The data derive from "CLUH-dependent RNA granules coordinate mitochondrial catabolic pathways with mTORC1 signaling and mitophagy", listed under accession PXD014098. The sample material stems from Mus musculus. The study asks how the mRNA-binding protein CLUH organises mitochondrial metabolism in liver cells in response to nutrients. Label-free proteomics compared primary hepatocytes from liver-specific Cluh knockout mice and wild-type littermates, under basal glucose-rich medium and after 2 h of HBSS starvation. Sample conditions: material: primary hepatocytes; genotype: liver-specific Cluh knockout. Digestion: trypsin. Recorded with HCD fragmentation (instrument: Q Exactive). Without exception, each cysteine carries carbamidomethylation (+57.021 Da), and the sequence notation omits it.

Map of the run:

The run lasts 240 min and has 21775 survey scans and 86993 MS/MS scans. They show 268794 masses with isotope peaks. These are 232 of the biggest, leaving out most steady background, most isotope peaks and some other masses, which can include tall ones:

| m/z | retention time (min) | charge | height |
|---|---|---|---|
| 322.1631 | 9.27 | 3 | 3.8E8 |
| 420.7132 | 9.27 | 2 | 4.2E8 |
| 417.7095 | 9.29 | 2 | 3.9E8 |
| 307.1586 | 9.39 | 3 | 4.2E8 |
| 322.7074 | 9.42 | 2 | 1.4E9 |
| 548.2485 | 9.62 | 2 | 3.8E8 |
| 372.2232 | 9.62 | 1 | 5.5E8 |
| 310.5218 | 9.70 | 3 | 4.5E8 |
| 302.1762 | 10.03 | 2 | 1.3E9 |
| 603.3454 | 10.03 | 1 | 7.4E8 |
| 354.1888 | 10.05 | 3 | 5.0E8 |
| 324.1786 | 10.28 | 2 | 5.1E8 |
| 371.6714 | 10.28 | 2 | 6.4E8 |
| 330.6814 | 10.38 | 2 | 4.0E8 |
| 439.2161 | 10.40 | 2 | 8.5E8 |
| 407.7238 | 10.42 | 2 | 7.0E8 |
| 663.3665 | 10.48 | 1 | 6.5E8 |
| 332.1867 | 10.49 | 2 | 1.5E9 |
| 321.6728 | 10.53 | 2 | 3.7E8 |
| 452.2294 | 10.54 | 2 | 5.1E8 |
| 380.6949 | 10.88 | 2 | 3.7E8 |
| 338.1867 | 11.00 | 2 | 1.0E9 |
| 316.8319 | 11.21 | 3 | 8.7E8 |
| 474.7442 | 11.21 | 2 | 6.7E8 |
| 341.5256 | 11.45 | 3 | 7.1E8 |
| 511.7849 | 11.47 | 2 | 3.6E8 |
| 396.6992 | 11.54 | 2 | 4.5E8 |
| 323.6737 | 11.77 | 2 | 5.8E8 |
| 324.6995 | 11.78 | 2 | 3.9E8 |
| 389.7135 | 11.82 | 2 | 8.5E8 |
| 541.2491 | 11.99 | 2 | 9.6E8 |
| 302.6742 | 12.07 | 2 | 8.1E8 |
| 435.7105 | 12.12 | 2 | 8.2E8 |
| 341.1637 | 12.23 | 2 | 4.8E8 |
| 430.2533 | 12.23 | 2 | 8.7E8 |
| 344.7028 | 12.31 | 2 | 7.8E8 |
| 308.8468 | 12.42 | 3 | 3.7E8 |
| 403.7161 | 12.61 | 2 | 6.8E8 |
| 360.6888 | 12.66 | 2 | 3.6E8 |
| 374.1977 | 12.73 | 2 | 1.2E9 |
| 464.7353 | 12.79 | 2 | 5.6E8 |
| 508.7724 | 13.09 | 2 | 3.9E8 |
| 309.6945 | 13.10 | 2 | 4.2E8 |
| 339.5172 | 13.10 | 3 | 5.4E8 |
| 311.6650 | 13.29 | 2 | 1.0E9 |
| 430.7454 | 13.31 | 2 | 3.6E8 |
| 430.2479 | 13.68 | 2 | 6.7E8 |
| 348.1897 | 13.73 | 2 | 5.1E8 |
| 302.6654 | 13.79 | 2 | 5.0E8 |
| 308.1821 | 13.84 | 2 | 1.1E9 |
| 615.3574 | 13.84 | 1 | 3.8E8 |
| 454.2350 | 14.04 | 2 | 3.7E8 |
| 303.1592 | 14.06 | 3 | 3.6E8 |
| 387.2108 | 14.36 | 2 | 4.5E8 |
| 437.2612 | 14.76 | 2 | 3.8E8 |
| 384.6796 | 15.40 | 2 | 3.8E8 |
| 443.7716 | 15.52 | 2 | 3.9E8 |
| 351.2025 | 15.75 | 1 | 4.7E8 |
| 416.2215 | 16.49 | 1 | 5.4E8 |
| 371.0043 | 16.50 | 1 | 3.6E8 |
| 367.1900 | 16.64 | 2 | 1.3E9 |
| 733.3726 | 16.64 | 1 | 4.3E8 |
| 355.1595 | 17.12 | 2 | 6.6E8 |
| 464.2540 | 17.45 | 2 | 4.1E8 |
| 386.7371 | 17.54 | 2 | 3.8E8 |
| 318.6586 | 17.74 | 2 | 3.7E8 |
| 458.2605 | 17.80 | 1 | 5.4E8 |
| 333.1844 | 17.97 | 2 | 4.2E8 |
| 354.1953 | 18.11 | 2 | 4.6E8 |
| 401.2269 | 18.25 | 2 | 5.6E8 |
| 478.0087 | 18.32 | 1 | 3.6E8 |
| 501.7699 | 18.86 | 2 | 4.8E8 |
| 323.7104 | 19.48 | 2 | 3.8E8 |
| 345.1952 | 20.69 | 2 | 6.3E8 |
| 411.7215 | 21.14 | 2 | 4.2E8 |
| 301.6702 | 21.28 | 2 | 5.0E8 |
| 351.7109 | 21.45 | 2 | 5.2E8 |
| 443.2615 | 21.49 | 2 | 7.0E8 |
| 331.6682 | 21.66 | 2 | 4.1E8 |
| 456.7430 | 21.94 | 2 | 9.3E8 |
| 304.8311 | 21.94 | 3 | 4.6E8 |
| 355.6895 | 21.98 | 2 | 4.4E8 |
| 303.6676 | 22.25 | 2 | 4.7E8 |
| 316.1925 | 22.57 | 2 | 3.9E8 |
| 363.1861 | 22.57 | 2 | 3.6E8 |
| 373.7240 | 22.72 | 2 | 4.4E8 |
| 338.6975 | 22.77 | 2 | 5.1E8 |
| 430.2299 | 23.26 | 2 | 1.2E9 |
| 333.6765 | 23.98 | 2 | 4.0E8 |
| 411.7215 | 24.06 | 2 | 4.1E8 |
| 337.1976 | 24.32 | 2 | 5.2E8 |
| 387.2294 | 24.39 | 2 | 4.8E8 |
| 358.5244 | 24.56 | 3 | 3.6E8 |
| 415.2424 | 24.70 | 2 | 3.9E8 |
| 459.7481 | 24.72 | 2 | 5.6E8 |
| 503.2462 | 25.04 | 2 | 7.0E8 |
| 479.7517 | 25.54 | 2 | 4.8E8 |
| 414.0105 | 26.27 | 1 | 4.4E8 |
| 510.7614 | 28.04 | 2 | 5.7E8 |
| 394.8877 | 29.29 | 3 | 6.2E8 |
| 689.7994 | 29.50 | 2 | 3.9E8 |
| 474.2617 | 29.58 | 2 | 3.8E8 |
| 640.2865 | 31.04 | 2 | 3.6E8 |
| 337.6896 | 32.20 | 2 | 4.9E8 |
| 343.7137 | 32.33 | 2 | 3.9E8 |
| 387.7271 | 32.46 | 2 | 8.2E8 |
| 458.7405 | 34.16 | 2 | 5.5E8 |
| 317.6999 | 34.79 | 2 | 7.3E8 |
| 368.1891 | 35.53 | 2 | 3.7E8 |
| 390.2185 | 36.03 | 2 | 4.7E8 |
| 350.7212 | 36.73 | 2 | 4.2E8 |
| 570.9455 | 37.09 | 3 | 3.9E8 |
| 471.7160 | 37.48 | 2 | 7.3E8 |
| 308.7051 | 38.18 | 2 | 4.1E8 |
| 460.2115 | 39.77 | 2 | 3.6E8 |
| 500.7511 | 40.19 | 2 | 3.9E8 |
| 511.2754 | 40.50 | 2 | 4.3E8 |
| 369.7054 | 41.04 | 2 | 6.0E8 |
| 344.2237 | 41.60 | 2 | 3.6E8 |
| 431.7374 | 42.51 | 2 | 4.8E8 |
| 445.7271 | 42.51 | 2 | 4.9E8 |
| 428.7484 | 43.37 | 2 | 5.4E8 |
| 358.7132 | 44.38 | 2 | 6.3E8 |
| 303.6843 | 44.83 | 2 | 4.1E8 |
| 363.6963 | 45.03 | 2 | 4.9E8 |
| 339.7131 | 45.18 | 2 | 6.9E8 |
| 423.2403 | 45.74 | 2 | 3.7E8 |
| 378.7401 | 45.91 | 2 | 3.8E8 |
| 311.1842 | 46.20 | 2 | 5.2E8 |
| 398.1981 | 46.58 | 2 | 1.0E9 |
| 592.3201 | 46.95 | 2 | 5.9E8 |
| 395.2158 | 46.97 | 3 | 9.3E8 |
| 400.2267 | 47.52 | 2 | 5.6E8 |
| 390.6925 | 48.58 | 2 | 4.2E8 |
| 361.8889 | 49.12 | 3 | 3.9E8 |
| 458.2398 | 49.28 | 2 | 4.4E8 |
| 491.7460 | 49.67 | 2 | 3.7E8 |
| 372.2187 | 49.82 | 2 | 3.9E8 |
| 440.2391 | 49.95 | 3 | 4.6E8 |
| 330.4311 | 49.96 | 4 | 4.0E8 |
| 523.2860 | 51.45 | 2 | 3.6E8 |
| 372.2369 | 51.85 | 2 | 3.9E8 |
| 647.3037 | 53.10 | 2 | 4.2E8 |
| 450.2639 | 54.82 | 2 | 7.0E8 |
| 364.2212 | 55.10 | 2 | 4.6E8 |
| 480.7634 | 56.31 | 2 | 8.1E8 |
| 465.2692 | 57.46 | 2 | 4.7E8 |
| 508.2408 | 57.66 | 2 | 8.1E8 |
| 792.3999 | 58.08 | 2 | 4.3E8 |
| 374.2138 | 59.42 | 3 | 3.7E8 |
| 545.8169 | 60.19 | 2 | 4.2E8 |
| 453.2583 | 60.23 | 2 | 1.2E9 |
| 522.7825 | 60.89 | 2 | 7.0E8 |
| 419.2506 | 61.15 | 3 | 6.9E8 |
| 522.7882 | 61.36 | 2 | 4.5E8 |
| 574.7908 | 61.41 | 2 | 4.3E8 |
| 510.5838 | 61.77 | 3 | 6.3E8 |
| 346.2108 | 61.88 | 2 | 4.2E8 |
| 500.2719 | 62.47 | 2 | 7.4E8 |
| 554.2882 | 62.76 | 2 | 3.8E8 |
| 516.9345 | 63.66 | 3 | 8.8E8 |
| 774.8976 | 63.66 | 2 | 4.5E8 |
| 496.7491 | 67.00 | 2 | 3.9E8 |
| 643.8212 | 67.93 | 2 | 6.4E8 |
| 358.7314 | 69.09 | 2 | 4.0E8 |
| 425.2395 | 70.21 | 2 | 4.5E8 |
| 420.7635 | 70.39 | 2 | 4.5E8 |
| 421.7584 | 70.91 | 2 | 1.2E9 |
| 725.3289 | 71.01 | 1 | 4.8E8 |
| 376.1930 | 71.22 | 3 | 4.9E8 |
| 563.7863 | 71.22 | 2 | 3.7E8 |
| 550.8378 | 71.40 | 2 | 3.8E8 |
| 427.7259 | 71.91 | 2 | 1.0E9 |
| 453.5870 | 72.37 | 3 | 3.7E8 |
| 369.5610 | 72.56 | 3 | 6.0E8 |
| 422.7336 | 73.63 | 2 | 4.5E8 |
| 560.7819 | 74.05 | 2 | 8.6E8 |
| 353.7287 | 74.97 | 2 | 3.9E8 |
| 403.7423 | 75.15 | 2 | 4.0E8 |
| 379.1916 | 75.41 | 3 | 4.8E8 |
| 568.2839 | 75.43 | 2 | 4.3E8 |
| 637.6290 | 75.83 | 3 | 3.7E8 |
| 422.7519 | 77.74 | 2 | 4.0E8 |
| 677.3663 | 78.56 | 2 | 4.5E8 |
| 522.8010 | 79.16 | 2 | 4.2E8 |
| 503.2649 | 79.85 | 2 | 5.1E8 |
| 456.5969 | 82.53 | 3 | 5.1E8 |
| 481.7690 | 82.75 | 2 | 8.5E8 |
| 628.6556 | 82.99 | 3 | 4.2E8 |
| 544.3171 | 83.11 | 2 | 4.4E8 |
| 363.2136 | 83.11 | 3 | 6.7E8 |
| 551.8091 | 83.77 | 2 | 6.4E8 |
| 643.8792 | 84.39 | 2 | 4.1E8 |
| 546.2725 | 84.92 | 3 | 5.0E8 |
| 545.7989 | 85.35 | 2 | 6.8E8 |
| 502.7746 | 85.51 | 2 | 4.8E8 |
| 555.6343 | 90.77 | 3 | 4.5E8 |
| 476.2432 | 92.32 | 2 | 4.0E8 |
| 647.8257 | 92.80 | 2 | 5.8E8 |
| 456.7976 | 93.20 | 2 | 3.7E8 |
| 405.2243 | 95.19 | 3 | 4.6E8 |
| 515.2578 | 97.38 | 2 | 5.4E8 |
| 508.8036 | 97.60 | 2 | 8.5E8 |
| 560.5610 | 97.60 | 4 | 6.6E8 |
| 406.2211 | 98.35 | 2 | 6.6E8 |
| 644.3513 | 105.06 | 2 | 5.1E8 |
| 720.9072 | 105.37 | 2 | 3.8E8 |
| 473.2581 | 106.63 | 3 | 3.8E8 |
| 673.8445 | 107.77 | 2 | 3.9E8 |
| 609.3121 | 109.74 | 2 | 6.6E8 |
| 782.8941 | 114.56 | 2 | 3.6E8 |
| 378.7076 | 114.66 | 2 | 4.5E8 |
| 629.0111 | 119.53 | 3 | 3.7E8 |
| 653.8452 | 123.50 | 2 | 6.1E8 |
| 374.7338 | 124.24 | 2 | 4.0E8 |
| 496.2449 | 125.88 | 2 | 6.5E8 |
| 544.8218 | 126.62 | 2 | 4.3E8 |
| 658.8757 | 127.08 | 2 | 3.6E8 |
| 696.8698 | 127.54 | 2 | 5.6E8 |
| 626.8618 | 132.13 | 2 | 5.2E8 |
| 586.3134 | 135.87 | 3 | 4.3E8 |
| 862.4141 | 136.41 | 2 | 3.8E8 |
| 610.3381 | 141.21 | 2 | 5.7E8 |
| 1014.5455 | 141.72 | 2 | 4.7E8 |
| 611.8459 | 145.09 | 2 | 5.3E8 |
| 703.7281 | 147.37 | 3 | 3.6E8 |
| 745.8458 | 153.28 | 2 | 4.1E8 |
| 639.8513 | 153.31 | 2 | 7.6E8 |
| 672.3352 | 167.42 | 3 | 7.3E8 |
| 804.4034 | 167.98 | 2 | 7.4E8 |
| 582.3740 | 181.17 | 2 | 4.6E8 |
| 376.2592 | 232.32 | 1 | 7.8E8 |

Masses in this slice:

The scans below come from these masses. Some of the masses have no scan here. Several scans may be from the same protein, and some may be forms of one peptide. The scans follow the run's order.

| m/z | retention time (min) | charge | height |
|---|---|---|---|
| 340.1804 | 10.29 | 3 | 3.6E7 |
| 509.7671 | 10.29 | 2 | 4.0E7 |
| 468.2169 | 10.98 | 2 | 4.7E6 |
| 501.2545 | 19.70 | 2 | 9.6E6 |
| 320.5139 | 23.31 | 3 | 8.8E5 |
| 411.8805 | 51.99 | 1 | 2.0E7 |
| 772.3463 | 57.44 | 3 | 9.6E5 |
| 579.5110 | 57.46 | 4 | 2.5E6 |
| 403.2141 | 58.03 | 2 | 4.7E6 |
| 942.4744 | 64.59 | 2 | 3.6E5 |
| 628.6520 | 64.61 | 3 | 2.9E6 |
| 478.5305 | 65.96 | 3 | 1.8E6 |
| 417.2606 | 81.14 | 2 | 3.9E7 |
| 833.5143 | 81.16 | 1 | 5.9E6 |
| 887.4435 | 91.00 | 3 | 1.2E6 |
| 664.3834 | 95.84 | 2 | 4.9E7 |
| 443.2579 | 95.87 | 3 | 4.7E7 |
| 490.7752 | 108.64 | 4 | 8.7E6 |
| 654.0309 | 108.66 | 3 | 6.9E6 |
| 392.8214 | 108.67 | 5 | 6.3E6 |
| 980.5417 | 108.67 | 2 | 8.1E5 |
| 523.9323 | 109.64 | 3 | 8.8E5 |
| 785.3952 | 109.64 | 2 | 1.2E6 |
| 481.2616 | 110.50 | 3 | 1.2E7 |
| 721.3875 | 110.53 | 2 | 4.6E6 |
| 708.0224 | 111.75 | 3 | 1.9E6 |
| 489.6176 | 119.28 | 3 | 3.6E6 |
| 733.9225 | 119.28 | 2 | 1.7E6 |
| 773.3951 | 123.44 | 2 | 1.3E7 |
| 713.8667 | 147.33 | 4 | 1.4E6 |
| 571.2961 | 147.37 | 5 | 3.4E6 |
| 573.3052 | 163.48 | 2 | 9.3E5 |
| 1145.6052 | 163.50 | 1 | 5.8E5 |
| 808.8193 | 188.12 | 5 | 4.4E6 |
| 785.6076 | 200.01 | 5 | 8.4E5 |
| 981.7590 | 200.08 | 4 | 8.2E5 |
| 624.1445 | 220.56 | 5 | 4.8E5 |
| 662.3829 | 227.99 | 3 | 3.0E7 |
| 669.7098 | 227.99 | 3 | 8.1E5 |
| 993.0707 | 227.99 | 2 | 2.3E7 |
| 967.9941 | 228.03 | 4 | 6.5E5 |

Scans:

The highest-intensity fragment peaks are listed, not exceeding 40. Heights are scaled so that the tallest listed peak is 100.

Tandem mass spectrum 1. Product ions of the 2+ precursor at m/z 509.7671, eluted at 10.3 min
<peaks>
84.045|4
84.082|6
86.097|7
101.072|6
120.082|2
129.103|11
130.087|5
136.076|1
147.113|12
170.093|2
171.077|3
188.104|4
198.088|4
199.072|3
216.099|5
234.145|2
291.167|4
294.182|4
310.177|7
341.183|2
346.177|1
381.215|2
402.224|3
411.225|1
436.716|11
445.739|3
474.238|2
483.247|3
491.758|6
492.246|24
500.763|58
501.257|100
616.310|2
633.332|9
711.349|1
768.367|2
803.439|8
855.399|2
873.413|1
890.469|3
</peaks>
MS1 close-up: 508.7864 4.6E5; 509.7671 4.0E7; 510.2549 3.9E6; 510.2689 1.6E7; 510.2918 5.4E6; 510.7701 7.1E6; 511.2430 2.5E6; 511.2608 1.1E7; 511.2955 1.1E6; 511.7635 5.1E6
Assignment: QSGLGREGSK [99%]
Protein: Succinate-semialdehyde dehydrogenase, mitochondrial (Aldh5a1, Q8BWF0)
Matched peaks:
84.045 → imm. E-H2O
84.082 → imm. K-NH3
86.097 → imm. L/I
101.072 → a1
129.103 → y1-H2O
130.087 → y1-NH3
147.113 → y1
188.104 → a2
198.088 → b2-H2O
199.072 → b2-NH3
216.099 → b2
234.145 → y2
291.167 → y3
402.224 → y8++
436.716 → b9++
445.739 → y9++
500.763 → parent-H2O++
501.257 → parent-NH3++
616.310 → y6-NH3
633.332 → y6
711.349 → b7-NH3
768.367 → b8-NH3
803.439 → y8
855.399 → b9-NH3
890.469 → y9

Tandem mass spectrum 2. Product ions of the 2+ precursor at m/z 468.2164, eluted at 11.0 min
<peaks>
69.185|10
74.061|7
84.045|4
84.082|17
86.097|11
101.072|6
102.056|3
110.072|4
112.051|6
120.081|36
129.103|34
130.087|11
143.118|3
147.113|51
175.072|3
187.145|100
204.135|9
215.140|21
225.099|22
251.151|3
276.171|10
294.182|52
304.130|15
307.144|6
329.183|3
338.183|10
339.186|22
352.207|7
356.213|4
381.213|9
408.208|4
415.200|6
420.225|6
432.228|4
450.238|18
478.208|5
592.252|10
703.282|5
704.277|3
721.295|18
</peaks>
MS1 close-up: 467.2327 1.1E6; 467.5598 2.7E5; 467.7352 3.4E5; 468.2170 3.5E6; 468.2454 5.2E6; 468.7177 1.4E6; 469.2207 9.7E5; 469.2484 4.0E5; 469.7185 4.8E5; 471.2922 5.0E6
Assignment: TLENGNCK [99%]
Protein: Very long chain fatty acid elongase 7 (Elovl7, Q9D2Y9)
Matched peaks:
74.061 → a1
84.045 → imm. E-H2O
84.082 → imm. K-NH3
86.097 → imm. L/I
102.056 → imm. E
129.103 → y1-H2O
130.087 → y1-NH3
147.113 → y1
187.145 → a2
215.140 → b2
307.144 → y2
478.208 → y4
592.252 → y5
703.282 → y6-H2O
721.295 → y6

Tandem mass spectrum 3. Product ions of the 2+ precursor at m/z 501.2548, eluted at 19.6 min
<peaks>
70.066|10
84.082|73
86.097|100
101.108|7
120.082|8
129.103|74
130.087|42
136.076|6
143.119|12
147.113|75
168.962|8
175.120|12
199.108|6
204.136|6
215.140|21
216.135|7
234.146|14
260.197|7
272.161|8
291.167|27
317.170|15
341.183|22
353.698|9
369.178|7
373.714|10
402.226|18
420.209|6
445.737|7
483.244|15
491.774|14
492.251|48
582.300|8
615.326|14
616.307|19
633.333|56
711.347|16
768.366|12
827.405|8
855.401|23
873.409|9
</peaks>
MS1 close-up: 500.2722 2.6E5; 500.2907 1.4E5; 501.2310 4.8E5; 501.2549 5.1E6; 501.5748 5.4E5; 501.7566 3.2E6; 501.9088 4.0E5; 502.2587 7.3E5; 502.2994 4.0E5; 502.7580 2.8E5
Against scan 1, the neutral mass is about 17.02 Da lighter. Shared peaks include that scan's y1, y2, y3, y6, y8++ and y9++.
Assignment: [-17.0265]-QSGLGREGSK [99%]
Protein: Succinate-semialdehyde dehydrogenase, mitochondrial (Aldh5a1, Q8BWF0)
Matched peaks:
84.082 → imm. K-NH3
86.097 → imm. L/I
101.108 → imm. K
129.103 → y1-H2O
130.087 → y1-NH3
147.113 → y1
216.135 → y2-H2O
234.146 → y2
291.167 → y3
317.170 → y6++
341.183 → a4
369.178 → b4
373.714 → y7++
402.226 → y8++
420.209 → y4
445.737 → y9++
492.251 → parent-H2O++
582.300 → b6
615.326 → y6-H2O
616.307 → y6-NH3
633.333 → y6
711.347 → b7
768.366 → b8
827.405 → a9
855.401 → b9

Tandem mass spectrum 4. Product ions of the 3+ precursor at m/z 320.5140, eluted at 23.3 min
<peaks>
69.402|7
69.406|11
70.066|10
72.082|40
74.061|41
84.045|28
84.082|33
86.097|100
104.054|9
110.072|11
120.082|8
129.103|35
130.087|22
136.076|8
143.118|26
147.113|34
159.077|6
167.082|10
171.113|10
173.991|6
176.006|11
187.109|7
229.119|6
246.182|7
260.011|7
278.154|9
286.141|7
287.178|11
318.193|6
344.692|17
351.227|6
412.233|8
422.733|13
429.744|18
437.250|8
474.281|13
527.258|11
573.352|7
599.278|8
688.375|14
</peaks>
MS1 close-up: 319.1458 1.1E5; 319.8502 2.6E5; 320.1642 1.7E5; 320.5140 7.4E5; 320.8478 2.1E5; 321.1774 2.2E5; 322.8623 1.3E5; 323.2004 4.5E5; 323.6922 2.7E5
Assignment: TGLDVGRNK [99%]
Protein: Mitochondrial transcription rescue factor 1 (Mtres1, Q9CQF4)
Matched peaks:
72.082 → imm. V
74.061 → y1++
84.082 → imm. K-NH3
86.097 → imm. L/I
129.103 → y1-H2O
130.087 → y1-NH3
143.118 → int(GL-CO)
147.113 → y1
159.077 → b2
171.113 → int(GL)
229.119 → int(LD)
286.141 → int(GLD)
287.178 → y5++
344.692 → y6++
429.744 → y8++
474.281 → y4
573.352 → y5
688.375 → y6

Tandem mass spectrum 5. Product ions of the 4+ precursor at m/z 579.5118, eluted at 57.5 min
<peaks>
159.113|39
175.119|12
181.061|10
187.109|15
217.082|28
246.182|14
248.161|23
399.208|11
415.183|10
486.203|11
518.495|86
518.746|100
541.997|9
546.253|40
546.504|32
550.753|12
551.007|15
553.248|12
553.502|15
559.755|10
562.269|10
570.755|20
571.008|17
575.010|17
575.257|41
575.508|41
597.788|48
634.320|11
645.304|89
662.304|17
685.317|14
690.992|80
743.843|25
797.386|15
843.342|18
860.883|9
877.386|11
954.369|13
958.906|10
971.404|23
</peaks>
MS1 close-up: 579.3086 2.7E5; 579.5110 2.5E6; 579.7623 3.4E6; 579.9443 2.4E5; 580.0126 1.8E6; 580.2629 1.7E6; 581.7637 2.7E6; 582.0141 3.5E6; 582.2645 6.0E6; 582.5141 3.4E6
Assignment: DEHGRAYYEFREEAYHSR [99%]
Protein: Heterogeneous nuclear ribonucleoprotein U-like protein 2 (Hnrnpul2, Q00PI9)
Matched peaks:
175.119 → y1
217.082 → a2
399.208 → y3
415.183 → b7++
518.495 → y16++++
518.746 → y16++++ iso1
550.753 → y17++++
551.007 → y17++++ iso1
562.269 → y4
575.010 → parent-H2O++++
575.257 → parent-NH3++++
575.508 → parent-NH3++++ iso1
597.788 → y9++
645.304 → y15+++
662.304 → y10++
690.992 → y16+++
743.843 → y11++
860.883 → y13++
877.386 → b14++
958.906 → b15++

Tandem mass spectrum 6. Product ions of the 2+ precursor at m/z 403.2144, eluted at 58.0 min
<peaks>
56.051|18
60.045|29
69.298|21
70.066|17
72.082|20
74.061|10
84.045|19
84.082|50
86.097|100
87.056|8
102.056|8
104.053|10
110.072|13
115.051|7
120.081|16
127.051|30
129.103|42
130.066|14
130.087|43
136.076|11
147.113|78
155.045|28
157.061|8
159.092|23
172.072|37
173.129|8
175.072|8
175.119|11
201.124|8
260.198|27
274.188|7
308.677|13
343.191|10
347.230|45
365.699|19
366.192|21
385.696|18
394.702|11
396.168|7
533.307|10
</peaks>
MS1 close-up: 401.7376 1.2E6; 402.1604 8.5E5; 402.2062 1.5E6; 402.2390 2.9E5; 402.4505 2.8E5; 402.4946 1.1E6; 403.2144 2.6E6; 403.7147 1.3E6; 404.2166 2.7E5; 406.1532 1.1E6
Assignment: GNTWSLK [99%]
Protein: Lysosomal acid lipase/cholesteryl ester hydrolase (Lipa, Q9Z0M5)
Matched peaks:
60.045 → imm. S
74.061 → imm. T
84.082 → imm. K-NH3
86.097 → imm. L/I
87.056 → imm. N
129.103 → y1-H2O
130.087 → y1-NH3
147.113 → y1
155.045 → b2-NH3
159.092 → imm. W
172.072 → b2
173.129 → int(SL-CO)
201.124 → int(SL)
260.198 → y2
308.677 → y5-H2O++
347.230 → y3
365.699 → y6-H2O++
366.192 → y6-NH3++
394.702 → parent-NH3++
533.307 → y4

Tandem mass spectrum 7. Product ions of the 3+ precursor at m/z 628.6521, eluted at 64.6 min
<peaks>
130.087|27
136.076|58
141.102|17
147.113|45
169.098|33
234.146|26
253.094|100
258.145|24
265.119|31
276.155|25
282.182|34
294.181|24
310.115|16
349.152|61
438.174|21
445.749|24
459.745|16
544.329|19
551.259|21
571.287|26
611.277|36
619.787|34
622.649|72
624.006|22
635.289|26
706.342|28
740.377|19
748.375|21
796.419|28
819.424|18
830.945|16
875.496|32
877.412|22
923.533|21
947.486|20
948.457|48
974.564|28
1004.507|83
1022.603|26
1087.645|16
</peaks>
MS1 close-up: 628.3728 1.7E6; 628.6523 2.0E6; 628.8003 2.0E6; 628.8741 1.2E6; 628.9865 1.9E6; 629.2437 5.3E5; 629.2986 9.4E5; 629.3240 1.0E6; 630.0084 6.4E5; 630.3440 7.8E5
Assignment: EYYRKPVAELTEEEK [99%]
Protein: Small ribosomal subunit protein uS7m (Mrps7, Q80X85)
Matched peaks:
130.087 → y1-NH3
136.076 → imm. Y
147.113 → y1
258.145 → y2-H2O
265.119 → a2
276.155 → y2
438.174 → b3-H2O
459.745 → b7-H2O++
622.649 → parent-H2O+++
635.289 → y5
740.377 → b5
748.375 → y6
796.419 → y13++
819.424 → b6-H2O
877.412 → y7
948.457 → y8

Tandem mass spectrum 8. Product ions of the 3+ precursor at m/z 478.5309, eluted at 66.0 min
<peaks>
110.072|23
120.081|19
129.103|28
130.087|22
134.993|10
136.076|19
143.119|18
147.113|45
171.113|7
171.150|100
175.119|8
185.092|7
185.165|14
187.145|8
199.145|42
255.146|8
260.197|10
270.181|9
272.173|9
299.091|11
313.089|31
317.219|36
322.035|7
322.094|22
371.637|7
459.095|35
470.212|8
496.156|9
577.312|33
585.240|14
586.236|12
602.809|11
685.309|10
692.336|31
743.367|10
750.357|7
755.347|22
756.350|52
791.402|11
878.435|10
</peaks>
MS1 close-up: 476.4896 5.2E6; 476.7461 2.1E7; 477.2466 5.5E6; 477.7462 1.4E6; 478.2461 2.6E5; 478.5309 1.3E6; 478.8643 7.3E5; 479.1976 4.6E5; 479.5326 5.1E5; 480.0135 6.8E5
Assignment: unidentified

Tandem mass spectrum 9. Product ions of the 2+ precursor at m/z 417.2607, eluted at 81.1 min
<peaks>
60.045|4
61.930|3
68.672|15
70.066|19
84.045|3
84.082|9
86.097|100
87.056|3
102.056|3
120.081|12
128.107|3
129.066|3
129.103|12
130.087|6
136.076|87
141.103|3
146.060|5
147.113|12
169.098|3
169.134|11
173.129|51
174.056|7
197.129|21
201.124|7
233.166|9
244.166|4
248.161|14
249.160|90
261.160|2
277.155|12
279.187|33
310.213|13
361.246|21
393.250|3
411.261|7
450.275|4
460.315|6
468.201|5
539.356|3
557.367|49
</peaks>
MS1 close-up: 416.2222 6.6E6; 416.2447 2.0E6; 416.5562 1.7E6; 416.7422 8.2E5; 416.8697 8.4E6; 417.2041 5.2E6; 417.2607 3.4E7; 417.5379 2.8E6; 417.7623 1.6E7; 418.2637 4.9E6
Assignment: LYPVLTK [85%]; something else [15%]
Protein: Peroxisomal membrane protein 2 (Pxmp2, P42925)
Matched peaks:
70.066 → imm. P
84.082 → imm. K-NH3
86.097 → imm. L/I
129.103 → y1-H2O
130.087 → y1-NH3
136.076 → imm. Y
147.113 → y1
169.134 → int(PV-CO)
197.129 → int(PV)
248.161 → y2
249.160 → a2
277.155 → b2
279.187 → y5++
310.213 → int(PVL)
361.246 → y3
411.261 → int(PVLT)
460.315 → y4
539.356 → y5-H2O
557.367 → y5

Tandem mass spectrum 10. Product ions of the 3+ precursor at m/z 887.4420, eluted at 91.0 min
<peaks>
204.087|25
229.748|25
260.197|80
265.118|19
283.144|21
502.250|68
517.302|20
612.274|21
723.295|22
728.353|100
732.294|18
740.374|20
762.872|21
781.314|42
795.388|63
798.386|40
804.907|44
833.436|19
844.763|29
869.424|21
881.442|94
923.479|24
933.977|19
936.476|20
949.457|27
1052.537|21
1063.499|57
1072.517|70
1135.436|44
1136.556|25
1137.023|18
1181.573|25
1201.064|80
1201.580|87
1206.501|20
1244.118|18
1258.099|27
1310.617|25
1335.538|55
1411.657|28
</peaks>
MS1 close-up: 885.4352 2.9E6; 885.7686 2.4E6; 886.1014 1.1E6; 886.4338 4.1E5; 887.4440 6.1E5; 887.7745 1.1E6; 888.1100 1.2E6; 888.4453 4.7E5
Compared with scan 7, this peptide measures about 776.37 Da heavier. The peaks in common include that scan's b5. Moved by the same mass: that scan's y1 to 923.479 (y7 here), y2 to 1052.537 (y8 here), y5 to 1411.657 (y11 here).
Assignment: EYYRKPVAELTEEEKYDQELK [99%]
Protein: Small ribosomal subunit protein uS7m (Mrps7, Q80X85)
Matched peaks:
260.197 → y2
265.118 → a2
517.302 → y4
612.274 → b4
740.374 → b5
762.872 → y12++
795.388 → y6
804.907 → b13++
869.424 → b14++
881.442 → parent-H2O+++
923.479 → y7
936.476 → b7
1052.537 → y8
1063.499 → b17-H2O++
1072.517 → b17++
1136.556 → b9
1181.573 → y9
1201.064 → b19++
1310.617 → y10
1411.657 → y11

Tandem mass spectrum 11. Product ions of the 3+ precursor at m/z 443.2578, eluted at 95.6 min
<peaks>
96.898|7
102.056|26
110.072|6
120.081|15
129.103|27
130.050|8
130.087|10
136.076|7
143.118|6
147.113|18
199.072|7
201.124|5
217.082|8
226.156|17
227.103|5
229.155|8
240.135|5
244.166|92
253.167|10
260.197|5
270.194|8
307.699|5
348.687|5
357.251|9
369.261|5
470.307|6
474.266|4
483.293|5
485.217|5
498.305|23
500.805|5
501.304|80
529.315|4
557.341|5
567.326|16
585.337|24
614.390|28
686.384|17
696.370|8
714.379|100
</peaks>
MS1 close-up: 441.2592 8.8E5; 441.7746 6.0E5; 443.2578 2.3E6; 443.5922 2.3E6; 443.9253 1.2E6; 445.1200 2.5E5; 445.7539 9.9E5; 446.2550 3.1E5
Assignment: LRVESELGSLPK [99%]
Protein: Peroxisomal membrane protein 2 (Pxmp2, P42925)
Matched peaks:
102.056 → imm. E
129.103 → y1-H2O
130.087 → y1-NH3
147.113 → y1
199.072 → int(ES-H2O)
201.124 → int(SL)
217.082 → int(ES)
226.156 → y2-H2O
244.166 → y2
253.167 → b2-NH3
270.194 → b2
307.699 → y6++
348.687 → b6-H2O++
357.251 → y3
369.261 → b3
470.307 → a4
483.293 → y5-H2O
498.305 → b4
501.304 → y5
557.341 → a5
567.326 → b5-H2O
585.337 → b5
614.390 → y6
686.384 → a6
696.370 → b6-H2O
714.379 → b6

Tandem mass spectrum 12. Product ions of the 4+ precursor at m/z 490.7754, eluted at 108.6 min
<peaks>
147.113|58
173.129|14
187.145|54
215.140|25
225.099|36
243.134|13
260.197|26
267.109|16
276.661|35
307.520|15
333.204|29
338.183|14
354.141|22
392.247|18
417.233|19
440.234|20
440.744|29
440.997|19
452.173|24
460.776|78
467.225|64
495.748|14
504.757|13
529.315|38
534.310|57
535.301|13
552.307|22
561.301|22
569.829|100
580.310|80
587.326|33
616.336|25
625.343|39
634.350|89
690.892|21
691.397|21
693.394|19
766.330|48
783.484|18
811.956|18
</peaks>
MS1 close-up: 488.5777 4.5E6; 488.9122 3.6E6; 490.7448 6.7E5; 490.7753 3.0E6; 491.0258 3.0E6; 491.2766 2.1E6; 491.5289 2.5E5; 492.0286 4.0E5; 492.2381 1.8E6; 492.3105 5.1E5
Assignment: LSHELLEAFHNRGPVIK [99%]
Protein: Small ribosomal subunit protein uS7m (Mrps7, Q80X85)
Matched peaks:
147.113 → y1
173.129 → a2
215.140 → int(EL-CO)
225.099 → int(SH)
243.134 → int(EL)
260.197 → y2
267.109 → int(HE)
307.520 → y8+++
338.183 → b3
354.141 → int(SHE)
392.247 → y7++
440.744 → y15++++
440.997 → y15++++ iso1
460.776 → y8++
467.225 → b4
534.310 → y9++
569.829 → y10++
580.310 → b5
587.326 → y15+++
616.336 → y16+++
625.343 → y11-H2O++
634.350 → y11++
690.892 → y12++
691.397 → y12++ iso1
693.394 → b6
783.484 → y7
811.956 → y14++

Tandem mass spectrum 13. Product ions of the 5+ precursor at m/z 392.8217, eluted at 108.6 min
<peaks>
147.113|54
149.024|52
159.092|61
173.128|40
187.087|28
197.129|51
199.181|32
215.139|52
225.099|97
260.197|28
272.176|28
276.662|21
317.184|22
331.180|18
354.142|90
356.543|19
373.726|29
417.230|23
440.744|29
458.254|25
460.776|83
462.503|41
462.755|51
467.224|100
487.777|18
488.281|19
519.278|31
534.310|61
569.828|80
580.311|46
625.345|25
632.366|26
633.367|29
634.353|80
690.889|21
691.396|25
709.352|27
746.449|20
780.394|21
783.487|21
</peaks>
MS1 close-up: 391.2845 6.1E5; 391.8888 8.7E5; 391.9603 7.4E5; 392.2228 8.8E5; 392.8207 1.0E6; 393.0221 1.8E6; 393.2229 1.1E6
Same neutral mass as scan 12, at another charge and at about the same time. The peaks in common include that scan's y1, y2, y7, y8++, y9++, y10++, y11++ and y12++.
Assignment: LSHELLEAFHNRGPVIK [99%]
Protein: Small ribosomal subunit protein uS7m (Mrps7, Q80X85)
Matched peaks:
147.113 → y1
173.128 → a2
197.129 → int(PV)
225.099 → int(SH)
260.197 → y2
354.142 → int(SHE)
356.543 → y9+++
460.776 → y8++
467.224 → b4
534.310 → y9++
569.828 → y10++
580.311 → b5
625.345 → y11-H2O++
634.353 → y11++
690.889 → y12++
691.396 → y12++ iso1
783.487 → y7

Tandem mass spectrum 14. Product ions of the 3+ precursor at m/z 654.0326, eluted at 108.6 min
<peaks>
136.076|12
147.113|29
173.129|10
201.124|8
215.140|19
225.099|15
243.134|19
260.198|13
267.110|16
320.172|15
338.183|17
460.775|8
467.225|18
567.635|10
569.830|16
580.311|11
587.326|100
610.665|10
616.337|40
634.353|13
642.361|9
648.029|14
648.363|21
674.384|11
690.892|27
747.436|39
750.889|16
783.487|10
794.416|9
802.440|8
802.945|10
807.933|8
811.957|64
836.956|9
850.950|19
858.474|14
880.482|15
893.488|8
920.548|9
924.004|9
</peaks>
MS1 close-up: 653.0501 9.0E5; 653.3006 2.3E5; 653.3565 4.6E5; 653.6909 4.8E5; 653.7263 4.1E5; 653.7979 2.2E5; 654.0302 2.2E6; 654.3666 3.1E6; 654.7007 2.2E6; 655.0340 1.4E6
The same neutral mass as scan 12, in a different charge state and at about the same time. The peaks in common include scan 12's y7, y8++, y10++, y11++, y12++, y14++, y15+++ and y16+++.
Assignment: LSHELLEAFHNRGPVIK [99%]
Protein: Small ribosomal subunit protein uS7m (Mrps7, Q80X85)
Matched peaks:
147.113 → y1
173.129 → a2
201.124 → b2
215.140 → int(EL-CO)
225.099 → int(SH)
243.134 → int(EL)
260.198 → y2
267.110 → int(HE)
320.172 → b3-H2O
338.183 → b3
460.775 → y8++
467.225 → b4
569.830 → y10++
580.311 → b5
587.326 → y15+++
616.337 → y16+++
634.353 → y11++
648.029 → parent-H2O+++
648.363 → parent-NH3+++
690.892 → y12++
747.436 → y13++
783.487 → y7
802.945 → y14-H2O++
811.957 → y14++
850.950 → b15++
880.482 → y15++
920.548 → y8
924.004 → y16++

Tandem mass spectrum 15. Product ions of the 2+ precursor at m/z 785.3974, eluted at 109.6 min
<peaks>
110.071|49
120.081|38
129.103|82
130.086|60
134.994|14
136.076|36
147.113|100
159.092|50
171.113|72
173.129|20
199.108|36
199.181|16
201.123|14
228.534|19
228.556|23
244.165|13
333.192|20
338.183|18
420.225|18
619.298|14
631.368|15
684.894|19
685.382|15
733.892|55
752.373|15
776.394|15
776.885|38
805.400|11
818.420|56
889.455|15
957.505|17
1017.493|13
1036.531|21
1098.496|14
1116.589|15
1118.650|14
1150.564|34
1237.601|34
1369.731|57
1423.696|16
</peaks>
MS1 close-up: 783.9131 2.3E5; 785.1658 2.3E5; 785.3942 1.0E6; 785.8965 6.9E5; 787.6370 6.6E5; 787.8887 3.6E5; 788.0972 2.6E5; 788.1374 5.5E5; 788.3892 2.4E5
Assignment: AAVRAAYDAFNSWK [90%]
Protein: Succinate-semialdehyde dehydrogenase, mitochondrial (Aldh5a1, Q8BWF0)
Matched peaks:
120.081 → imm. F
129.103 → y1-H2O
130.086 → y1-NH3
136.076 → imm. Y
147.113 → y1
159.092 → imm. W
171.113 → int(AV)
333.192 → y2
420.225 → y3
619.298 → b12++
685.382 → b7-H2O
752.373 → y6
776.394 → parent-H2O++
776.885 → parent-NH3++
818.420 → b8
889.455 → b9
1036.531 → b10
1150.564 → b11
1237.601 → b12
1423.696 → b13

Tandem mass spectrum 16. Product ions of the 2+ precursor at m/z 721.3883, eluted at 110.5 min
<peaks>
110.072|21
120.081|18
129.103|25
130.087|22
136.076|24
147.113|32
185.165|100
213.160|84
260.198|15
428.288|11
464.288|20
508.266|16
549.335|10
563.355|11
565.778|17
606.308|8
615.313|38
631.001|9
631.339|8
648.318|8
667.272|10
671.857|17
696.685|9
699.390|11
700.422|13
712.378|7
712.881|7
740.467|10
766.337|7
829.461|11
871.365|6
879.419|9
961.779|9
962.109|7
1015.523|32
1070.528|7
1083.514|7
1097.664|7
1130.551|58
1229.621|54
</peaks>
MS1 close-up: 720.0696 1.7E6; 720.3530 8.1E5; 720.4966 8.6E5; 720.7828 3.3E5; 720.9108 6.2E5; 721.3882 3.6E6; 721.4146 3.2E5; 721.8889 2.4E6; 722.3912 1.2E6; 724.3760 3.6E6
Assignment: VLVDGEEHVGFLK [99%]
Protein: Endoplasmic reticulum membrane protein complex subunit 7 (Emc7, Q9EP72)
Matched peaks:
110.072 → imm. H
120.081 → imm. F
129.103 → y1-H2O
130.087 → y1-NH3
147.113 → y1
185.165 → a2
213.160 → b2
260.198 → y2
464.288 → y4
508.266 → y9++
563.355 → y5
565.778 → y10++
606.308 → y11-H2O++
615.313 → y11++
671.857 → y12++
700.422 → y6
712.378 → parent-H2O++
712.881 → parent-NH3++
829.461 → y7
879.419 → b8
1015.523 → y9
1130.551 → y10
1229.621 → y11

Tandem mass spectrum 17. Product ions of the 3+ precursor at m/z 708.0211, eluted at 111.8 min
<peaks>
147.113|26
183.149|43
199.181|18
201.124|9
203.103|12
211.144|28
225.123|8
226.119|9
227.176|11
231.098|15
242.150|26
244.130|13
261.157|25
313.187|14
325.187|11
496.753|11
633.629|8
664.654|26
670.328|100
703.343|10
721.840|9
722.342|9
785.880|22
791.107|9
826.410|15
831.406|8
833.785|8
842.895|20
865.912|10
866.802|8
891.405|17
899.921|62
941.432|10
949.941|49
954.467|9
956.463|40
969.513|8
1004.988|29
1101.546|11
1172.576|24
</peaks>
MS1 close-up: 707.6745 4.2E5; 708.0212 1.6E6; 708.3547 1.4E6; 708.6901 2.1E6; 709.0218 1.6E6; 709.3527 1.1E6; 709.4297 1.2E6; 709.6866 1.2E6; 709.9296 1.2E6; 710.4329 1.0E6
Assignment: IPLNNGAGCRFEGQFSINK [99%]
Protein: Endoplasmic reticulum-Golgi intermediate compartment protein 1 (Ergic1, Q9DC16)
Matched peaks:
147.113 → y1
183.149 → a2
201.124 → int(SI)
211.144 → b2
244.130 → y2-NH3
261.157 → y2
325.187 → int(PLN)
670.328 → y18+++
785.880 → y14++
831.406 → b15++
842.895 → y15++
865.912 → b16-H2O++
891.405 → y16-NH3++
899.921 → y16++
956.463 → y17++
1004.988 → y18++
Probably mixed in: LQAFQGYQVTMK, charge 2, m/z 707.36; its peaks: b2 242.150, b3 313.187, y7 826.410, y9 1101.546, y10 1172.576

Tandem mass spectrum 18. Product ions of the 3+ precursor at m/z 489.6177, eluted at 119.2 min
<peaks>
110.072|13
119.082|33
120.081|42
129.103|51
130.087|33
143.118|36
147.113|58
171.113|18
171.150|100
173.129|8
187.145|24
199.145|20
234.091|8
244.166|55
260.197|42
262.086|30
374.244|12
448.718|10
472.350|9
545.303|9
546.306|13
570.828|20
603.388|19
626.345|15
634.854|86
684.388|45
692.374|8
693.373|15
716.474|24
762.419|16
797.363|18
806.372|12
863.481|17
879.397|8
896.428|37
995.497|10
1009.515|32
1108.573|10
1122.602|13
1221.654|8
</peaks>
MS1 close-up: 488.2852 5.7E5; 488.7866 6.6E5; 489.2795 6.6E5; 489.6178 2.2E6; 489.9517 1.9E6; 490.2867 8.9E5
Assignment: VVQSFRYDVILK [99%]
Protein: Mitochondrial transcription rescue factor 1 (Mtres1, Q9CQF4)
Matched peaks:
120.081 → imm. F
129.103 → y1-H2O
130.087 → y1-NH3
147.113 → y1
171.150 → a2
187.145 → y3++
199.145 → b2
260.197 → y2
472.350 → y4
570.828 → y9++
626.345 → y10-NH3++
634.854 → y10++
684.388 → y11++
995.497 → b8

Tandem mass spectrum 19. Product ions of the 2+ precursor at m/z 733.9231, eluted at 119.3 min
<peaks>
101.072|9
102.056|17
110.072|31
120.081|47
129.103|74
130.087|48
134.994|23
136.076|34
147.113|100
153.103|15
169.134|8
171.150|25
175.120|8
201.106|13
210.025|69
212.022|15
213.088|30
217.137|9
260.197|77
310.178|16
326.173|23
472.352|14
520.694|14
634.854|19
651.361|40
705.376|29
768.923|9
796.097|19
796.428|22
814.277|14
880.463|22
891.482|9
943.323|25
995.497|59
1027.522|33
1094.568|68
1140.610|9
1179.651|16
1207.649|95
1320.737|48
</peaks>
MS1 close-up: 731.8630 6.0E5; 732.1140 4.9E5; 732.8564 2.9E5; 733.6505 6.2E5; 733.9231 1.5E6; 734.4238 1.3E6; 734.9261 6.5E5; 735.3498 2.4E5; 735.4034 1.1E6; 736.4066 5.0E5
The same neutral mass as scan 18, at another charge and at about the same time. The peaks in common include scan 18's b8, y1, y2, y4 and y10++.
Assignment: VVQSFRYDVILK [98%]
Protein: Mitochondrial transcription rescue factor 1 (Mtres1, Q9CQF4)
Matched peaks:
101.072 → imm. Q
120.081 → imm. F
129.103 → y1-H2O
130.087 → y1-NH3
136.076 → imm. Y
147.113 → y1
171.150 → a2
260.197 → y2
310.178 → b3-NH3
472.352 → y4
634.854 → y10++
880.463 → b7
995.497 → b8
1094.568 → b9
1179.651 → a10
1207.649 → b10
1320.737 → b11

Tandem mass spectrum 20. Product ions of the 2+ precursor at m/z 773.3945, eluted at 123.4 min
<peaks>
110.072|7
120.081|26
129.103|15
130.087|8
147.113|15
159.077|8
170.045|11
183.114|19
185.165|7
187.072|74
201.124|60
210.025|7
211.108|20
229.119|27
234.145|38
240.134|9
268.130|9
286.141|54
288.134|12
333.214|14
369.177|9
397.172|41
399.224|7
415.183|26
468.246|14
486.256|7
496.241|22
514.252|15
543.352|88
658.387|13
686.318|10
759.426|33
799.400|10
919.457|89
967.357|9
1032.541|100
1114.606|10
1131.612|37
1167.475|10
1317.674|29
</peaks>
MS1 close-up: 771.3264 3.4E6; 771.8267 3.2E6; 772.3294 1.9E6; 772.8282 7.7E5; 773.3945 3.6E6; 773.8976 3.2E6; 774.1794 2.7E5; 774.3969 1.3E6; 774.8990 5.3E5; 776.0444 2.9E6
Assignment: EVGEVLCTDPLVSK [99%]
Protein: Succinate-semialdehyde dehydrogenase, mitochondrial (Aldh5a1, Q8BWF0)
Matched peaks:
129.103 → y1-H2O
130.087 → y1-NH3
147.113 → y1
159.077 → int(GE-CO)
187.072 → int(GE)
201.124 → a2
211.108 → b2-H2O
229.119 → b2
234.145 → y2
268.130 → b3-H2O
286.141 → b3
333.214 → y3
397.172 → b4-H2O
399.224 → int(GEVL)
415.183 → b4
486.256 → a5
496.241 → b5-H2O
514.252 → b5
543.352 → y5
759.426 → y7
919.457 → y8
1032.541 → y9
1131.612 → y10
1317.674 → y12

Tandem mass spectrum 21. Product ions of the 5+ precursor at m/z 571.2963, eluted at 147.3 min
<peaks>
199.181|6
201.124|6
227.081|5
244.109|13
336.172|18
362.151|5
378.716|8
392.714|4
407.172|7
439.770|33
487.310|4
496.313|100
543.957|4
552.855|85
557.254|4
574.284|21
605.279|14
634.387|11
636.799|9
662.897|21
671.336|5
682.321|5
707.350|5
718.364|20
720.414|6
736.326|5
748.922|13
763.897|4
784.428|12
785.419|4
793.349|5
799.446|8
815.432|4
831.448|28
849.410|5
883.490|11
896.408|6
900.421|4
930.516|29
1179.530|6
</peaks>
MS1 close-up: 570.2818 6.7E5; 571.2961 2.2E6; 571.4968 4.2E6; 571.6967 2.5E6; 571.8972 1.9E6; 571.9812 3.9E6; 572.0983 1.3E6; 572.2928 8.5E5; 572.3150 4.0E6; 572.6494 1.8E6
Assignment: WGYPGEEHSVLTGDGYILSIHRIPR [90%]
Protein: Lysosomal acid lipase/cholesteryl ester hydrolase (Lipa, Q9Z0M5)
Matched peaks:
201.124 → int(LS)
244.109 → b2
407.172 → b3
439.770 → y7++
487.310 → y8-H2O++
496.313 → y8++
552.855 → y9++
634.387 → y10++
662.897 → y11++
720.414 → y12++
748.922 → y13++
793.349 → b15++
799.446 → y14++
Probably mixed in: TKTENPLVLIDEVDK, charge 3, m/z 571.98; its peaks: b5 574.284, y5 605.279, b6 671.336, y6 718.364, y7 831.448, b8 883.490, y8 930.516

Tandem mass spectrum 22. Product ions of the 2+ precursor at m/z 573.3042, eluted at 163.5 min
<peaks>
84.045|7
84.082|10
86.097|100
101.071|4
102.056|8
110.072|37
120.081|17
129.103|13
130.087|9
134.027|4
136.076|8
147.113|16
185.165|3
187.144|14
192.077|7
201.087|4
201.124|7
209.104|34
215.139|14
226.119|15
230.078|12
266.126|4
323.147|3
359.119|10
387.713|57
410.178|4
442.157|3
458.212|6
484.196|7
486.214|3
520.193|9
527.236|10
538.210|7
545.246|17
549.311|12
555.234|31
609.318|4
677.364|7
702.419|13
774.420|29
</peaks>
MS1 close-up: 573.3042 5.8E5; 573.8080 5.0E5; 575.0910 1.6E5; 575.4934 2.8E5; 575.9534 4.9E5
Assignment: [-17.0265]-QFLPQSAMLK [90%]
Protein: Lysosomal acid lipase/cholesteryl ester hydrolase (Lipa, Q9Z0M5)
Matched peaks:
84.045 → a1
84.082 → imm. K-NH3
86.097 → imm. L/I
101.071 → imm. Q
120.081 → imm. F
129.103 → y1-H2O
130.087 → y1-NH3
147.113 → y1
226.119 → int(PQ)
387.713 → y7++
549.311 → y5
677.364 → y6
774.420 → y7

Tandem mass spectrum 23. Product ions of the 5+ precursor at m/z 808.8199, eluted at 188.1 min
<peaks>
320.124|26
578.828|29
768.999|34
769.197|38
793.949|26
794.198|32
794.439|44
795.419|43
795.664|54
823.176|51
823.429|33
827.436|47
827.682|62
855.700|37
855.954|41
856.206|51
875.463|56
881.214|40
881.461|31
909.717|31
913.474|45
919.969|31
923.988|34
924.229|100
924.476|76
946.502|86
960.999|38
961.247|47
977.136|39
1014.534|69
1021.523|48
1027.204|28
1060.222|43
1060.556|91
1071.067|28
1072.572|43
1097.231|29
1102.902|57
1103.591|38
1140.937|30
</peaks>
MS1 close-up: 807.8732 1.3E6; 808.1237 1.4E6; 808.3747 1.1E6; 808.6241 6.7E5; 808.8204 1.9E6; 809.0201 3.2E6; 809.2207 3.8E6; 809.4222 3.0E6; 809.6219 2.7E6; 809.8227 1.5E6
Assignment: LSFGDTLQVQNVHGAFNALGGADRLTSNPLASHDYILK [60%]; something else [40%]
Protein: Endoplasmic reticulum-Golgi intermediate compartment protein 1 (Ergic1, Q9DC16), if the peptide is right
Matched peaks:
320.124 → int(FGD)
578.828 → y10++
855.954 → y15-NH3++
875.463 → y7
913.474 → y26+++
946.502 → y8
1014.534 → y19++
1027.204 → y29+++
1060.222 → y30+++
1060.556 → y30+++ iso1
1071.067 → y20++
1102.902 → y31+++

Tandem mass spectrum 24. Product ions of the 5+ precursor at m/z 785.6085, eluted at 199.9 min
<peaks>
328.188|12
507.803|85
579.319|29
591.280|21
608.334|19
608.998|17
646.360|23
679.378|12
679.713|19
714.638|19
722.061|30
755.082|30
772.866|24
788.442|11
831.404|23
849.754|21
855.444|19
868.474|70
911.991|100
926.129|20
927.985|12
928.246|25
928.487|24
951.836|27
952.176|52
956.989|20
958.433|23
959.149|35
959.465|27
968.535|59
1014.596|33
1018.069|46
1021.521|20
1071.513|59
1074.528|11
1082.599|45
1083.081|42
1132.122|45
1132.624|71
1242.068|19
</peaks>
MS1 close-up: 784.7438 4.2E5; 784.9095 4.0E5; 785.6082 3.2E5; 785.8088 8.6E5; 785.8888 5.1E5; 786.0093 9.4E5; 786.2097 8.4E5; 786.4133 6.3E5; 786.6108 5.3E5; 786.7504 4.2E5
Assignment: TDGSFVVHDIPSGSYVVEVISPAYKFDPVRVDITSK [90%]
Protein: Endoplasmic reticulum membrane protein complex subunit 7 (Emc7, Q9EP72)
Matched peaks:
328.188 → int(VVE)
507.803 → y9++
579.319 → y15+++
591.280 → int(PSGSYV)
608.334 → y16+++
722.061 → y19+++
755.082 → y20+++
831.404 → b16++
868.474 → y15++
911.991 → y16++
951.836 → y26+++
952.176 → y26+++ iso1
958.433 → b9
968.535 → y17++
1014.596 → y9
1018.069 → y18++
1071.513 → b10
1082.599 → y19++
1132.122 → y20++
1132.624 → y20++ iso1

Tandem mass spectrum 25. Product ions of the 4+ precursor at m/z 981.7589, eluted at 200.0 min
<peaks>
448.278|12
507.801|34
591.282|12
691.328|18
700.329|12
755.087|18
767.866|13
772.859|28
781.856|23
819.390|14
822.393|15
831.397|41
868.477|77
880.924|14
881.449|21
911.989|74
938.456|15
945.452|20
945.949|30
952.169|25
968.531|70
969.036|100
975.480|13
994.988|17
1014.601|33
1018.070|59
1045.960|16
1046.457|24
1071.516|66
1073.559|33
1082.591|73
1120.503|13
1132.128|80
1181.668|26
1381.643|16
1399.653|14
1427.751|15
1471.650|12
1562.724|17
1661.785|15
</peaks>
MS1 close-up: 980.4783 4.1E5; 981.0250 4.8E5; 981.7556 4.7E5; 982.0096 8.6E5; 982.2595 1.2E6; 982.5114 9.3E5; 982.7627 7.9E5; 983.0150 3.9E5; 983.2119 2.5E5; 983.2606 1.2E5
The same neutral mass as scan 24, at another charge and at about the same time. The peaks in common include that scan's y9++, y15++, y16++, y17++, y18++, y19++, y20++ and y20+++.
Assignment: TDGSFVVHDIPSGSYVVEVISPAYKFDPVRVDITSK [90%]
Protein: Endoplasmic reticulum membrane protein complex subunit 7 (Emc7, Q9EP72)
Matched peaks:
448.278 → y4
507.801 → y9++
591.282 → int(PSGSYV)
691.328 → b14-H2O++
700.329 → b14++
755.087 → y20+++
772.859 → b15-H2O++
781.856 → b15++
822.393 → b16-H2O++
831.397 → b16++
868.477 → y15++
880.924 → b17++
911.989 → y16++
945.452 → b18++
945.949 → b18++ iso1
968.531 → y17++
969.036 → y17++ iso1
994.988 → b19++
1014.601 → y9
1018.070 → y18++
1071.516 → b10
1073.559 → y29+++
1082.591 → y19++
1132.128 → y20++
1181.668 → y21++
1381.643 → b14-H2O
1399.653 → b14
1562.724 → b15
1661.785 → b16

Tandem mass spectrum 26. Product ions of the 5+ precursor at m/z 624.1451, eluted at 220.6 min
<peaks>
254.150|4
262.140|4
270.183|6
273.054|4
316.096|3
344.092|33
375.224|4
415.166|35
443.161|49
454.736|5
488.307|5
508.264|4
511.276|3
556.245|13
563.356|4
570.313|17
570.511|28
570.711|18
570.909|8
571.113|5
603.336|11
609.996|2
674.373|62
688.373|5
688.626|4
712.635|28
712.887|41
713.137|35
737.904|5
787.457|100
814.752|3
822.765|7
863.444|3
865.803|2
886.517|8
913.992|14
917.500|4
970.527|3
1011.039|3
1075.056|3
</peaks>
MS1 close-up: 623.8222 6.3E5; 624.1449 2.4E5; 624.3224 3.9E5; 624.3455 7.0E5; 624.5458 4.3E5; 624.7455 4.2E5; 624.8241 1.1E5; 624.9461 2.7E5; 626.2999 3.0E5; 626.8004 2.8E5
Assignment: AVVPGVKPQDWISAARVLVDGEEHVGFLK [90%]
Protein: Endoplasmic reticulum membrane protein complex subunit 7 (Emc7, Q9EP72)
Matched peaks:
270.183 → b3
508.264 → y9++
563.356 → y5
570.313 → y26^5
570.511 → y26^5 iso1
570.711 → y26^5 iso2
570.909 → y26^5 iso3
822.765 → y22+++
913.992 → y17++
917.500 → y25+++
970.527 → y18++

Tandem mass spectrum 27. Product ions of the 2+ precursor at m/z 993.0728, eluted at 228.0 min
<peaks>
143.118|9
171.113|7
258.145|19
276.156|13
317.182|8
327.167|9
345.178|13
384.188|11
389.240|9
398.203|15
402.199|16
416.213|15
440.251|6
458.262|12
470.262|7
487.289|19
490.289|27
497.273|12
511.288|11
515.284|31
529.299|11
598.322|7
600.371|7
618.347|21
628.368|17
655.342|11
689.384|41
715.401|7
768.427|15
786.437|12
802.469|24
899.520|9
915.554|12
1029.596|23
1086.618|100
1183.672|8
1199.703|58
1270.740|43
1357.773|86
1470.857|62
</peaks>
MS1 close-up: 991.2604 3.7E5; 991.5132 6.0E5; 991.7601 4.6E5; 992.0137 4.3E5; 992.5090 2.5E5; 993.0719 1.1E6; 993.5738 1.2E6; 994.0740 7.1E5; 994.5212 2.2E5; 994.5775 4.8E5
Assignment: AVSSGILSALGNLLAQTIEK [99%]
Protein: Peroxisomal membrane protein 2 (Pxmp2, P42925)
Matched peaks:
143.118 → a2
171.113 → b2
258.145 → b3
276.156 → y2
317.182 → a4
327.167 → b4-H2O
345.178 → b4
384.188 → b5-H2O
389.240 → y3
402.199 → b5
487.289 → a6
490.289 → y4
497.273 → b6-H2O
515.284 → b6
600.371 → a7
618.347 → y5
628.368 → b7
689.384 → y6
715.401 → b8
768.427 → b9-H2O
786.437 → b9
802.469 → y7
899.520 → b10
915.554 → y8
1029.596 → y9
1086.618 → y10
1183.672 → b13
1199.703 → y11
1270.740 → y12
1357.773 → y13
1470.857 → y14

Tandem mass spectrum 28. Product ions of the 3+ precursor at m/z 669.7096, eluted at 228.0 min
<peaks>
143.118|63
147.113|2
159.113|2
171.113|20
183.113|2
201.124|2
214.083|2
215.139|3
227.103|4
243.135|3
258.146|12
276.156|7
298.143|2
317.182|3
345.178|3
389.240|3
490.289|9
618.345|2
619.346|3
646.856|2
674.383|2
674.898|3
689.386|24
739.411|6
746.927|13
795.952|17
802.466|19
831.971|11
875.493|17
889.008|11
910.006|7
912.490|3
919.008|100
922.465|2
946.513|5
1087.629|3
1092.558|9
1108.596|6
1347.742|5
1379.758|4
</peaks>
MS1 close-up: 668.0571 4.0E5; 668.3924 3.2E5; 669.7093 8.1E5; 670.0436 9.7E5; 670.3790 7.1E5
Assignment: not identified

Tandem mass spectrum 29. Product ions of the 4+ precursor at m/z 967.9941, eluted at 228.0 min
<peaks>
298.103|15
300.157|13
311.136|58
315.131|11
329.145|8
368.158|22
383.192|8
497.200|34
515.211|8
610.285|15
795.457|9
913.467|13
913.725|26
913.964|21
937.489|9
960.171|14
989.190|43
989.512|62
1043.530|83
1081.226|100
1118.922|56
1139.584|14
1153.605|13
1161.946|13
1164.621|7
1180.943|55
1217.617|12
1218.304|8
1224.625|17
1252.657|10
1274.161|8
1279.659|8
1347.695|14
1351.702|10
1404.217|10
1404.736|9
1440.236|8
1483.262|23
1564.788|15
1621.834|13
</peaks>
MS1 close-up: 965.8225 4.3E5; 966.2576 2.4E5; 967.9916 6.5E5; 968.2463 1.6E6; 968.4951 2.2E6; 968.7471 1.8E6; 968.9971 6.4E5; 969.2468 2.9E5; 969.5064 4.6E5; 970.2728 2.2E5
Assignment: EAQGEILYSALFLEWFSEEARRIYGDIIYTSAK [90%]
Protein: Succinate-semialdehyde dehydrogenase, mitochondrial (Aldh5a1, Q8BWF0)
Matched peaks:
300.157 → int(GEI)
311.136 → b3-H2O
315.131 → int(QGE)
329.145 → b3
368.158 → b4-H2O
497.200 → b5-H2O
515.211 → b5
610.285 → b6-H2O
795.457 → y7
960.171 → y24+++
989.190 → y25+++
1043.530 → y26+++
1081.226 → y27+++
1118.922 → y28+++
1161.946 → y29+++
1180.943 → y30+++
1217.617 → y20++
1274.161 → y21++
1347.695 → y22++
1404.217 → y23++
1483.262 → y25++
1564.788 → b14

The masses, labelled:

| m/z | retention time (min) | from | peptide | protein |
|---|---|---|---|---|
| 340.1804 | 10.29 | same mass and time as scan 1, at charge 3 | QSGLGREGSK | Aldh5a1 |
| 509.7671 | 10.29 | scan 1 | QSGLGREGSK | Aldh5a1 |
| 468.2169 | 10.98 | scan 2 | TLENGNCK | Elovl7 |
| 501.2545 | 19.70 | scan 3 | [-17.0265]-QSGLGREGSK | Aldh5a1 |
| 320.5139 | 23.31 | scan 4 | TGLDVGRNK | Mtres1 |
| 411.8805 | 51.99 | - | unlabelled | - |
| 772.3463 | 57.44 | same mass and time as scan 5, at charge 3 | DEHGRAYYEFREEAYHSR | Hnrnpul2 |
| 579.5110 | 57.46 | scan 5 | DEHGRAYYEFREEAYHSR | Hnrnpul2 |
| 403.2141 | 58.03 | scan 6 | GNTWSLK | Lipa |
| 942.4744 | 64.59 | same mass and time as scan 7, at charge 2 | EYYRKPVAELTEEEK | Mrps7 |
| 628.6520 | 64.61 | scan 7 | EYYRKPVAELTEEEK | Mrps7 |
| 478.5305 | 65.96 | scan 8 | unlabelled | - |
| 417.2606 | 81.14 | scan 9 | LYPVLTK | Pxmp2 |
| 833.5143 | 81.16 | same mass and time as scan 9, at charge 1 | LYPVLTK | Pxmp2 |
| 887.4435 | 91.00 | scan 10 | EYYRKPVAELTEEEKYDQELK | Mrps7 |
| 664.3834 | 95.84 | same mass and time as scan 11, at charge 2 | LRVESELGSLPK | Pxmp2 |
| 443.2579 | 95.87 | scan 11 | LRVESELGSLPK | Pxmp2 |
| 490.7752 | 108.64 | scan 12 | LSHELLEAFHNRGPVIK | Mrps7 |
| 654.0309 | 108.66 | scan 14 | LSHELLEAFHNRGPVIK | Mrps7 |
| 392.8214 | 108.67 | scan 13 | LSHELLEAFHNRGPVIK | Mrps7 |
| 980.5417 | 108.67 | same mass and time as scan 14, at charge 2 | LSHELLEAFHNRGPVIK | Mrps7 |
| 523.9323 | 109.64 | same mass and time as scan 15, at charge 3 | AAVRAAYDAFNSWK | Aldh5a1 |
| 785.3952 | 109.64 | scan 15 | AAVRAAYDAFNSWK | Aldh5a1 |
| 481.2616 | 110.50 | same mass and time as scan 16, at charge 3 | VLVDGEEHVGFLK | Emc7 |
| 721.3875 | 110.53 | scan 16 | VLVDGEEHVGFLK | Emc7 |
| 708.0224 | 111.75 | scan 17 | IPLNNGAGCRFEGQFSINK | Ergic1 |
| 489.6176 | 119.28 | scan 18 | VVQSFRYDVILK | Mtres1 |
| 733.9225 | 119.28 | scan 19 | VVQSFRYDVILK | Mtres1 |
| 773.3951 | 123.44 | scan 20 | EVGEVLCTDPLVSK | Aldh5a1 |
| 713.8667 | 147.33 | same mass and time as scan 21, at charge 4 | WGYPGEEHSVLTGDGYILSIHRIPR | Lipa |
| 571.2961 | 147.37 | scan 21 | WGYPGEEHSVLTGDGYILSIHRIPR | Lipa |
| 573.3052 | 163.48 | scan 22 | [-17.0265]-QFLPQSAMLK | Lipa |
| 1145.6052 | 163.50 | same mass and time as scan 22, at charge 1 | [-17.0265]-QFLPQSAMLK | Lipa |
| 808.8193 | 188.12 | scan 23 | LSFGDTLQVQNVHGAFNALGGADRLTSNPLASHDYILK (uncertain) | Ergic1, if the peptide is right |
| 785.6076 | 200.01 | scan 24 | TDGSFVVHDIPSGSYVVEVISPAYKFDPVRVDITSK | Emc7 |
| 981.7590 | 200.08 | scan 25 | TDGSFVVHDIPSGSYVVEVISPAYKFDPVRVDITSK | Emc7 |
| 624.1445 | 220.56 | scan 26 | AVVPGVKPQDWISAARVLVDGEEHVGFLK | Emc7 |
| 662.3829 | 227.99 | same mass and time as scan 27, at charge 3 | AVSSGILSALGNLLAQTIEK | Pxmp2 |
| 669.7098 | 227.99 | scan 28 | unlabelled | - |
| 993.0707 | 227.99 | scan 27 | AVSSGILSALGNLLAQTIEK | Pxmp2 |
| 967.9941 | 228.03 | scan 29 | EAQGEILYSALFLEWFSEEARRIYGDIIYTSAK | Aldh5a1 |

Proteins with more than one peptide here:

- Scans 1, 3, 15, 20 and 29: 4 peptides of Succinate-semialdehyde dehydrogenase, mitochondrial (Aldh5a1, Q8BWF0). These scans cover residues 88-101, 140-172, 254-267 and 497-506 of its 523 residues.
- Scans 4, 18 and 19: 2 peptides of Mitochondrial transcription rescue factor 1 (Mtres1, Q9CQF4). These scans cover residues 138-158 of its 240 residues.
- Scans 6, 21 and 22: 3 peptides of Lysosomal acid lipase/cholesteryl ester hydrolase (Lipa, Q9Z0M5). These scans cover residues 42-66, 120-126 and 230-239 of its 397 residues.
- Scans 7, 10, 12, 13 and 14: 3 peptides of Small ribosomal subunit protein uS7m (Mrps7, Q80X85). These scans cover residues 49-69 and 205-221 of its 242 residues.
- Scans 9, 11 and 27: 3 peptides of Peroxisomal membrane protein 2 (Pxmp2, P42925). These scans cover residues 8-19 and 31-57 of its 194 residues.
- Scans 16, 24, 25 and 26: 3 peptides of Endoplasmic reticulum membrane protein complex subunit 7 (Emc7, Q9EP72). These scans cover residues 50-114 of its 241 residues.